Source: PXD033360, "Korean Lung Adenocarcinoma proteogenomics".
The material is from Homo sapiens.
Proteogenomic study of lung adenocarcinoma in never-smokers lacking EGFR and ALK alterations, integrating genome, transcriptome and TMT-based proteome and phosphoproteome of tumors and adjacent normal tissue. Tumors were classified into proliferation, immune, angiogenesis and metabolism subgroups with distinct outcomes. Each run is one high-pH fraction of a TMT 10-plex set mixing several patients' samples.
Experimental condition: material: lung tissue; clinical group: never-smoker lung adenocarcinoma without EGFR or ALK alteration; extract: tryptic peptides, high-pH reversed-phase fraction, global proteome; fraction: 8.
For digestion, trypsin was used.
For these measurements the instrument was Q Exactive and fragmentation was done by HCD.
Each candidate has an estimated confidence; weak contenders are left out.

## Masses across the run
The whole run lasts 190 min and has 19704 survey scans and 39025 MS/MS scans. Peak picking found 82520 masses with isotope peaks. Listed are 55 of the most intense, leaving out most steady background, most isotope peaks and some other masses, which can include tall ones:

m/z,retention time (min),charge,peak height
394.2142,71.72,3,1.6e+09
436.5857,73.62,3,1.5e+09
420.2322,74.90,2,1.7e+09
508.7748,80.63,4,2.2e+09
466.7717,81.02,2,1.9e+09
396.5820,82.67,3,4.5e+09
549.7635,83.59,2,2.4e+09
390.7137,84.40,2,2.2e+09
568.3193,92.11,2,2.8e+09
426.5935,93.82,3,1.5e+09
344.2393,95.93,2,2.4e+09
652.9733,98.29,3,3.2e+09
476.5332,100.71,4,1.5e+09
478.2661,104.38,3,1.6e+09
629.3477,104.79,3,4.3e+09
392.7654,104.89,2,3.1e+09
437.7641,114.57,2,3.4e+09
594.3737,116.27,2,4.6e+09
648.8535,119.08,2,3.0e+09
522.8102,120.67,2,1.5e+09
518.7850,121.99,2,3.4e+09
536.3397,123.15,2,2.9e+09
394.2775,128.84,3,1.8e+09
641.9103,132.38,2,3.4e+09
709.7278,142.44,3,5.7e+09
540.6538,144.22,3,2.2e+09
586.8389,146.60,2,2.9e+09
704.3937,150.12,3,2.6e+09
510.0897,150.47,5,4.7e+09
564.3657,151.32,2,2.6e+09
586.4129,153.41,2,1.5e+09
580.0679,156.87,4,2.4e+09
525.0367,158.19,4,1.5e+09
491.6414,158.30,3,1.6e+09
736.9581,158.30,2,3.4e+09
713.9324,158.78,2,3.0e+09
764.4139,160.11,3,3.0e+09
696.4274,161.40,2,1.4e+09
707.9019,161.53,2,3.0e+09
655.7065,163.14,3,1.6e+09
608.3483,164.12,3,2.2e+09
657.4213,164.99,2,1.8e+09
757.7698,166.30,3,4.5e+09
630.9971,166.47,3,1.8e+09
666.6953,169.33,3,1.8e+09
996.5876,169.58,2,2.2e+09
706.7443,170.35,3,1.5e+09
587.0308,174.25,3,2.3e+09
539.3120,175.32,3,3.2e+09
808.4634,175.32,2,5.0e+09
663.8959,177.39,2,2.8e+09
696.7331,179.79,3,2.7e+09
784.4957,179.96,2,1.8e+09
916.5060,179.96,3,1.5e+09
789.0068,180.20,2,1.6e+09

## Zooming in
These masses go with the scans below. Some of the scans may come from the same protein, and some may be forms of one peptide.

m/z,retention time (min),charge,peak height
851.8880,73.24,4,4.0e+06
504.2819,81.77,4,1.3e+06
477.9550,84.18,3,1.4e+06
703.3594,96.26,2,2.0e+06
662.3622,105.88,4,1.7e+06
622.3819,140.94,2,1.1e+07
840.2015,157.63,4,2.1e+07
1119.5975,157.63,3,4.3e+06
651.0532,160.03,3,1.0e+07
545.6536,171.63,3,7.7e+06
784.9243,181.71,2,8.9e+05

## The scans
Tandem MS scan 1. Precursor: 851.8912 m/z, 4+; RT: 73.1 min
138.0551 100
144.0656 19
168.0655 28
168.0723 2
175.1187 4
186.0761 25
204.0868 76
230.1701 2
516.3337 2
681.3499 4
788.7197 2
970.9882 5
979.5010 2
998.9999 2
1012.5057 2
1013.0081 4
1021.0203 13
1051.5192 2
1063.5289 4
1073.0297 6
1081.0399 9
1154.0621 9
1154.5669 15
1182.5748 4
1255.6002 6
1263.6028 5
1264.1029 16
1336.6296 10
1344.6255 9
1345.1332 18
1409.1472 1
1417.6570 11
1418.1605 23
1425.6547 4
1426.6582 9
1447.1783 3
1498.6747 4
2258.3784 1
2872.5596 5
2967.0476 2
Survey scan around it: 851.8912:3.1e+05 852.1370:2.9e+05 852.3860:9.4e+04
Explained peaks: nothing assigned
Proposed sequence: unknown

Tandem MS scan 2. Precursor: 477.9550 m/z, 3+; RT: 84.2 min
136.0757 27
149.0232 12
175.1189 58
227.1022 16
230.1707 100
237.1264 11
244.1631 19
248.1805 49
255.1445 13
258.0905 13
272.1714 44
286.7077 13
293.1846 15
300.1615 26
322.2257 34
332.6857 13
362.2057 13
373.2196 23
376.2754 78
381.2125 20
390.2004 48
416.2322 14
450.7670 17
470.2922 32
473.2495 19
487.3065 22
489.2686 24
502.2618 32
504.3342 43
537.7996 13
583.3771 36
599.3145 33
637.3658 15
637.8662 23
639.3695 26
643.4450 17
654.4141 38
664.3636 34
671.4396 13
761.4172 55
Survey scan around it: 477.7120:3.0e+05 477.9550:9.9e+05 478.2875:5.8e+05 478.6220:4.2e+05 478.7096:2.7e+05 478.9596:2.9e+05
Explained peaks:
376.2754: y(1) +K(tmt)
504.3342: y(2) +Q
664.3636: y(3) +C(cam)
332.6857: y(3)^2
761.4172: y(4) +P
381.2125: y(4)^2
244.1631: b(2)^2 +(tmt)-RT
671.4396: b(4) +IA
487.3065: y(2)-17
470.2922: b(2)-17
583.3771: b(3)-17
654.4141: b(4)-17
643.4450: a(4)
230.1707: cleaved tag
Proposed sequence: (tmt)-RTIAPC(cam)QK(tmt), 99%

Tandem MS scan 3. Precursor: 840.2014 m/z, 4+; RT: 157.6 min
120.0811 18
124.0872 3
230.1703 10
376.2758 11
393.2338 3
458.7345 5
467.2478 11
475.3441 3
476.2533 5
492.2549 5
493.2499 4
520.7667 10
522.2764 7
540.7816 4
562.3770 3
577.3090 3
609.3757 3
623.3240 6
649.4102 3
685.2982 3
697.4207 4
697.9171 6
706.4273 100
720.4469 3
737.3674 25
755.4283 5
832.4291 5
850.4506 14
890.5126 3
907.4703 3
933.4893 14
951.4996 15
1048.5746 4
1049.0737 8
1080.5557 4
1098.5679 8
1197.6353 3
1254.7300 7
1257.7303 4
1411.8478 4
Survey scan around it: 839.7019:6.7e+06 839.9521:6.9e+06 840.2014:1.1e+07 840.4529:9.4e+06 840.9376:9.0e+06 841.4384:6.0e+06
Explained peaks:
376.2758: y(1) +K(tmt)
475.3441: y(2) +V
562.3770: y(3) +S
649.4102: y(4) +S
720.4469: y(5) +A
609.3757: y(9)^2
1411.8478: y(11) +PP
706.4273: y(11)^2
393.2338: b(1) +(tmt)-Y
522.2764: b(2) +E
623.3240: b(3) +T
737.3674: b(4) +N
850.4506: b(5) +L
951.4996: b(6) +T
1098.5679: b(7) +F
1197.6353: b(8) +V
697.4207: y(11)-18^2
697.9171: y(11)-17^2
755.4283: y(12)-17^2
933.4893: b(6)-18
476.2533: int. NLTF
120.0811: Imm-F
230.1703: cleaved tag
Proposed sequence: (tmt)-YETNLTFVGC(cam)VGM(ox)LDPPRIEVASSVK(tmt) picked at isotope +1, 90%

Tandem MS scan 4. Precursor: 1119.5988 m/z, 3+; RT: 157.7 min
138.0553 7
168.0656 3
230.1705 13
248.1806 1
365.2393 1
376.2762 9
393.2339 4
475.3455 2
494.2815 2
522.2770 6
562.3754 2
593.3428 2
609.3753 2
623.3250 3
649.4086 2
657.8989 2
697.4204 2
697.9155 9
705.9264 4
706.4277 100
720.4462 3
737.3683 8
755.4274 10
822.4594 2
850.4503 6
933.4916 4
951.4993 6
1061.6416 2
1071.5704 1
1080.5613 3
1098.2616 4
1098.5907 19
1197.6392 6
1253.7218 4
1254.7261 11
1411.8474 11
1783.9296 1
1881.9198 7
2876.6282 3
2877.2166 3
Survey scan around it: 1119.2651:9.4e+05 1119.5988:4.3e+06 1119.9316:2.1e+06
Explained peaks:
376.2762: y(1) +K(tmt)
475.3455: y(2) +V
562.3754: y(3) +S
649.4086: y(4) +S
720.4462: y(5) +A
1061.6416: y(8) +IEV
609.3753: y(9)^2 +R
657.8989: y(10)^2 +P
1411.8474: y(11) +P
706.4277: y(11)^2
393.2339: b(1) +(tmt)-Y
522.2770: b(2) +E
623.3250: b(3) +T
737.3683: b(4) +N
850.4503: b(5) +L
951.4993: b(6) +T
1197.6392: b(8) +FV
697.4204: y(11)-18^2
697.9155: y(11)-17^2
755.4274: y(12)-17^2
1071.5704: y(18)-18^2
933.4916: b(6)-18
1881.9198: b(15)-64
365.2393: a(1)
494.2815: a(2)
822.4594: a(5)
1098.2616: parent-64^3
593.3428: int. PPRIE
230.1705: cleaved tag
Proposed sequence: (tmt)-YETNLTFVGC(cam)VGM(ox)LDPPRIEVASSVK(tmt), 90%

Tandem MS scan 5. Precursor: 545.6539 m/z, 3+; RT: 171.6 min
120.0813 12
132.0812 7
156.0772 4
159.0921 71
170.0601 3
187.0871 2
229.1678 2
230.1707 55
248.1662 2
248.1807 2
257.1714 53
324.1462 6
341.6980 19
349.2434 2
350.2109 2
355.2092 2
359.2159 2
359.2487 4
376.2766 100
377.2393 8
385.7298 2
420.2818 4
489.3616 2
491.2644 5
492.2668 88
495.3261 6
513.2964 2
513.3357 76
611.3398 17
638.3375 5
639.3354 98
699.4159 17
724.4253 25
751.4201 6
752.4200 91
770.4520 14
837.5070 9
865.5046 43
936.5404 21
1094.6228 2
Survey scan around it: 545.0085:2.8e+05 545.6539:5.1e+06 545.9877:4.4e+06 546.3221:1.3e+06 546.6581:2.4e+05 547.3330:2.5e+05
Explained peaks:
376.2766: y(1) +K(tmt)
513.3357: y(2) +H
257.1714: y(2)^2
699.4159: y(3) +W
350.2109: y(3)^2
770.4520: y(4) +A
385.7298: y(4)^2
377.2393: b(1) +(tmt)-F
492.2668: b(2) +D
639.3354: b(3) +F
752.4200: b(4) +L
865.5046: b(5) +L
936.5404: b(6) +A
359.2487: y(1)-17
495.3261: y(2)-18
341.6980: y(3)-17^2
349.2434: a(1)
611.3398: a(3)
724.4253: a(4)
837.5070: a(5)
324.1462: int. WH
120.0813: Imm-F
159.0921: Imm-W
230.1707: cleaved tag
Proposed sequence: (tmt)-FDFLLAWHK(tmt), 99%

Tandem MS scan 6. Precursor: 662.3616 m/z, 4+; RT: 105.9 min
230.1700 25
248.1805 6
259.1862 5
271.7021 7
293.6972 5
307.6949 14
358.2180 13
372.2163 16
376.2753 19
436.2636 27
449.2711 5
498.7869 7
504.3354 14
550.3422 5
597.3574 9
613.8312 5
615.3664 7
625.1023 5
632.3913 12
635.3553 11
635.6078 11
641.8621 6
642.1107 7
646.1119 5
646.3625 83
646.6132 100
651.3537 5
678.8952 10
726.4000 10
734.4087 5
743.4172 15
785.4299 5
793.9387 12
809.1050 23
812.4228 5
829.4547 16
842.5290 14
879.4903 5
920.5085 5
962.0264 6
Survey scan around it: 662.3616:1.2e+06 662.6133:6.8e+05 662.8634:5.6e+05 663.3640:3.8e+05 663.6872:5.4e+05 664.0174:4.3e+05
Explained peaks:
376.2753: y(1) +K(tmt)
504.3354: y(2) +Q
632.3913: y(3) +Q
842.5290: y(5) +PL
550.3422: y(7)^2 +RT
678.8952: y(9)^2 +QE
793.9387: y(11)^2 +TE
829.4547: y(12)^2 +A
307.6949: b(3)^2 +(tmt)-IRD
743.4172: b(4) +E
372.2163: b(4)^2
615.3664: y(3)-17
734.4087: y(10)-18^2
785.4299: y(11)-17^2
597.3574: b(3)-17
726.4000: b(4)-17
646.3625: parent-64^4
230.1700: cleaved tag
646.6132: parent-64^4 M+1
Proposed sequence: (tmt)-IRDEM(ox)VATEQERTPLQQK(tmt), 99%

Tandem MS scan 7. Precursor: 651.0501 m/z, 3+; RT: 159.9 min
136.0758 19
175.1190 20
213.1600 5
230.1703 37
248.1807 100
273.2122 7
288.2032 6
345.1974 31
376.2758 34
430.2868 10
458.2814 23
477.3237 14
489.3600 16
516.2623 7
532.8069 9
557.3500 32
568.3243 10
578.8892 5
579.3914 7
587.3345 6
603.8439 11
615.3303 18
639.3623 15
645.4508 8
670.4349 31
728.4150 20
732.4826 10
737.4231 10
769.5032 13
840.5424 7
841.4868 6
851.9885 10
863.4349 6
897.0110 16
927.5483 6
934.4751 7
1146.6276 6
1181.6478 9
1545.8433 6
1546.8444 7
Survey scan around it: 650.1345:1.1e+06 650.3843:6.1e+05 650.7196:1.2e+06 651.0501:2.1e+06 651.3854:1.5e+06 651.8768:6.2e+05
Explained peaks:
376.2758: y(1) +K(tmt)
489.3600: y(2) +L
645.4508: y(4) +GV
732.4826: y(5) +S
516.2623: b(3) +(tmt)-GDN
615.3303: b(4) +V
728.4150: b(5) +L
587.3345: a(4)
136.0758: Imm-Y
230.1703: cleaved tag
Proposed sequence: (tmt)-GDNVLINTYSGVLK(tmt), 98%

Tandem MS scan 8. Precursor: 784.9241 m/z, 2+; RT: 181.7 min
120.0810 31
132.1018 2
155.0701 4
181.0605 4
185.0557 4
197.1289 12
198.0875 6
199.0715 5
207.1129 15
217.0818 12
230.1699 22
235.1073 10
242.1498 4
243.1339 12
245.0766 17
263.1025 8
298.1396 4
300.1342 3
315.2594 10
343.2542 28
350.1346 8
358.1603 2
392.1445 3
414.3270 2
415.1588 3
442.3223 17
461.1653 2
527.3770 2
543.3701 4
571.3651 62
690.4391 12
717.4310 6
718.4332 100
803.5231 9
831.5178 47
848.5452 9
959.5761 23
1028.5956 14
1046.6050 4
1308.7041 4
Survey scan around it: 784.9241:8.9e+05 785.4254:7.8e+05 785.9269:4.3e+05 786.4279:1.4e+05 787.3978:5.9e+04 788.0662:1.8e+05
Explained peaks:
132.1018: y(1) +I
343.2542: b(1) +(tmt)-I
442.3223: b(2) +V
571.3651: b(3) +E
718.4332: b(4) +F
831.5178: b(5) +L
959.5761: b(6) +Q
1046.6050: b(7) +S
1308.7041: b(9) +FD
243.1339: y(2)-18
358.1603: y(3)-18
1028.5956: b(7)-18
315.2594: a(1)
414.3270: a(2)
543.3701: a(3)
690.4391: a(4)
803.5231: a(5)
207.1129: int. SF-28
217.0818: int. DE-28
235.1073: int. SF
242.1498: int. LQ
245.0766: int. DE
263.1025: int. FD
350.1346: int. SFD
392.1445: int. FDE
120.0810: Imm-F
230.1699: cleaved tag
Proposed sequence: (tmt)-IVEFLQSFDEI, 99%

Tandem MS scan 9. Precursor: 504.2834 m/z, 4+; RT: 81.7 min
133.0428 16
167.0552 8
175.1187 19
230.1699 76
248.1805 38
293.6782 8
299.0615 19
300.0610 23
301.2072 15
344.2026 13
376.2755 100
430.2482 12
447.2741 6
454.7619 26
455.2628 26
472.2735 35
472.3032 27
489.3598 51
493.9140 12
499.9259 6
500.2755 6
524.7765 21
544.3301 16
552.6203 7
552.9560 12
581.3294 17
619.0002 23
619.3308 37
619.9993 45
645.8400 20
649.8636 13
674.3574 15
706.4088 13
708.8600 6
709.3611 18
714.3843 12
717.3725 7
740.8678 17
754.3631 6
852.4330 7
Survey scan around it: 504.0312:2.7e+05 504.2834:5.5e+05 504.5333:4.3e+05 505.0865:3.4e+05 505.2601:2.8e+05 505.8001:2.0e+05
Explained peaks:
376.2755: y(1) +K(tmt)
489.3598: y(2) +L
706.4088: y(4) +GC(cam)
581.3294: y(8)^2
649.8636: y(9)^2 +H
714.3843: y(10)^2 +E
301.2072: b(1) +(tmt)-A
430.2482: b(2) +E
293.6782: b(3)^2 +R
524.7765: b(7)-17^2
645.8400: b(9)-17^2
674.3574: b(10)-17^2
754.3631: b(11)-17^2
133.0428: Imm-C(cam)
230.1699: cleaved tag
Proposed sequence: (tmt)-AEREHGRLEGC(cam)LK(tmt) picked at isotope +1, 99%

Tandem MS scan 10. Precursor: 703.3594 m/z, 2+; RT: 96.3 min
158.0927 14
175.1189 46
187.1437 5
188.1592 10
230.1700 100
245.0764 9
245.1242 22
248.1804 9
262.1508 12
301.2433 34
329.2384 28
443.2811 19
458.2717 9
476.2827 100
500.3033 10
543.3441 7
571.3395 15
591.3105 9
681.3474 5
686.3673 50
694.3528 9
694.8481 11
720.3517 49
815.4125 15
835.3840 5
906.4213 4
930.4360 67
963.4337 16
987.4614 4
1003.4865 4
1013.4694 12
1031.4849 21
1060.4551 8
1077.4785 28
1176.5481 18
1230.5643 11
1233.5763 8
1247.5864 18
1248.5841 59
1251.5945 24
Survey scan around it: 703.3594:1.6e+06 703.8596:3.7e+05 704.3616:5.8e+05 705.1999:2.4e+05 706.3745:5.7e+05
Explained peaks:
175.1189: y(1) +R
262.1508: y(2) +S
476.2827: y(4) +TI
591.3105: y(5) +D
720.3517: y(6) +E
835.3840: y(7) +D
906.4213: y(8) +A
963.4337: y(9) +G
1077.4785: y(10) +N
329.2384: b(1) +(tmt)-V
443.2811: b(2) +N
500.3033: b(3) +G
571.3395: b(4) +A
686.3673: b(5) +D
815.4125: b(6) +E
930.4360: b(7) +D
1031.4849: b(8) +T
158.0927: y(1)-17
245.1242: y(2)-17
458.2717: y(4)-18
1060.4551: y(10)-17
1013.4694: b(8)-18
301.2433: a(1)
543.3441: a(4)
1003.4865: a(8)
694.3528: parent-18^2
694.8481: parent-17^2
245.0764: int. DE
230.1700: cleaved tag
Proposed sequence: (tmt)-VNGADEDTISR, 99%

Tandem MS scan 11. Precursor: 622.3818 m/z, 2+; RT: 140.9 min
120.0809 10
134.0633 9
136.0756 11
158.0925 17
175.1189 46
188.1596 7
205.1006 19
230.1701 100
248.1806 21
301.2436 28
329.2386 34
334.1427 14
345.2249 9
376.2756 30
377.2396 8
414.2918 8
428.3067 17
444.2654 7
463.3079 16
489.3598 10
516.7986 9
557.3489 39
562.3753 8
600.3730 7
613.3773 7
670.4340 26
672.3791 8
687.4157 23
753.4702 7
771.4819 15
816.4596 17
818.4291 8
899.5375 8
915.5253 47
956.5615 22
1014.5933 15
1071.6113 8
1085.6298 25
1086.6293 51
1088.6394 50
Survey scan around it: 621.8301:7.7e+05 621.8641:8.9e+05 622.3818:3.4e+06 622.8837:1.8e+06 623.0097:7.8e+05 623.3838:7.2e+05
Explained peaks:
175.1189: y(1) +R
345.2249: y(3) +GL
687.4157: y(6) +LTQ
816.4596: y(7) +E
915.5253: y(8) +V
329.2386: b(1) +(tmt)-V
428.3067: b(2) +V
557.3489: b(3) +E
670.4340: b(4) +L
771.4819: b(5) +T
899.5375: b(6) +Q
956.5615: b(7) +G
158.0925: y(1)-17
753.4702: b(5)-18
301.2436: a(1)
613.3773: parent-18^2
230.1701: cleaved tag
Proposed sequence: (tmt)-VVELTQGLR, 99%

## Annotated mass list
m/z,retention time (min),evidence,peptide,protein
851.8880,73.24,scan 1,unknown,-
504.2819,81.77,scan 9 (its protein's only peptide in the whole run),(tmt)-AEREHGRLEGC(cam)LK(tmt) picked at isotope +1,CLEC11A (rests on one peptide)
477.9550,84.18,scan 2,(tmt)-RTIAPC(cam)QK(tmt),HSPA9
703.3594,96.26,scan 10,(tmt)-VNGADEDTISR,MAP3K5
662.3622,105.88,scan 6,(tmt)-IRDEM(ox)VATEQERTPLQQK(tmt),ATP2A2
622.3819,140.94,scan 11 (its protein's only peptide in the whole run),(tmt)-VVELTQGLR,CLEC11A (rests on one peptide)
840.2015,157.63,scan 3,(tmt)-YETNLTFVGC(cam)VGM(ox)LDPPRIEVASSVK(tmt) picked at isotope +1,ATP2A2
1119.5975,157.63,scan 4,(tmt)-YETNLTFVGC(cam)VGM(ox)LDPPRIEVASSVK(tmt),ATP2A2
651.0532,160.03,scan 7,(tmt)-GDNVLINTYSGVLK(tmt),MAP3K5
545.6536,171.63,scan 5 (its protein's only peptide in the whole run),(tmt)-FDFLLAWHK(tmt),RPP40 (rests on one peptide)
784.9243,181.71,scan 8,(tmt)-IVEFLQSFDEI,ATP2A2

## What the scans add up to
- Scans 3, 4, 6 and 8: 3 peptides of Sarcoplasmic/endoplasmic reticulum calcium ATPase 2 (ATP2A2, P16615). These scans cover residues 235-252, 586-611 and 686-696 of its 1042 residues.
- Scans 7 and 10: 2 peptides of Mitogen-activated protein kinase kinase kinase 5 (MAP3K5, Q99683). These scans cover residues 806-819 and 1319-1329 of its 1374 residues.
- Scans 9 and 11: 2 peptides of C-type lectin domain family 11 member A (CLEC11A, Q9Y240). These scans cover residues 136-144 and 167-179 of its 323 residues.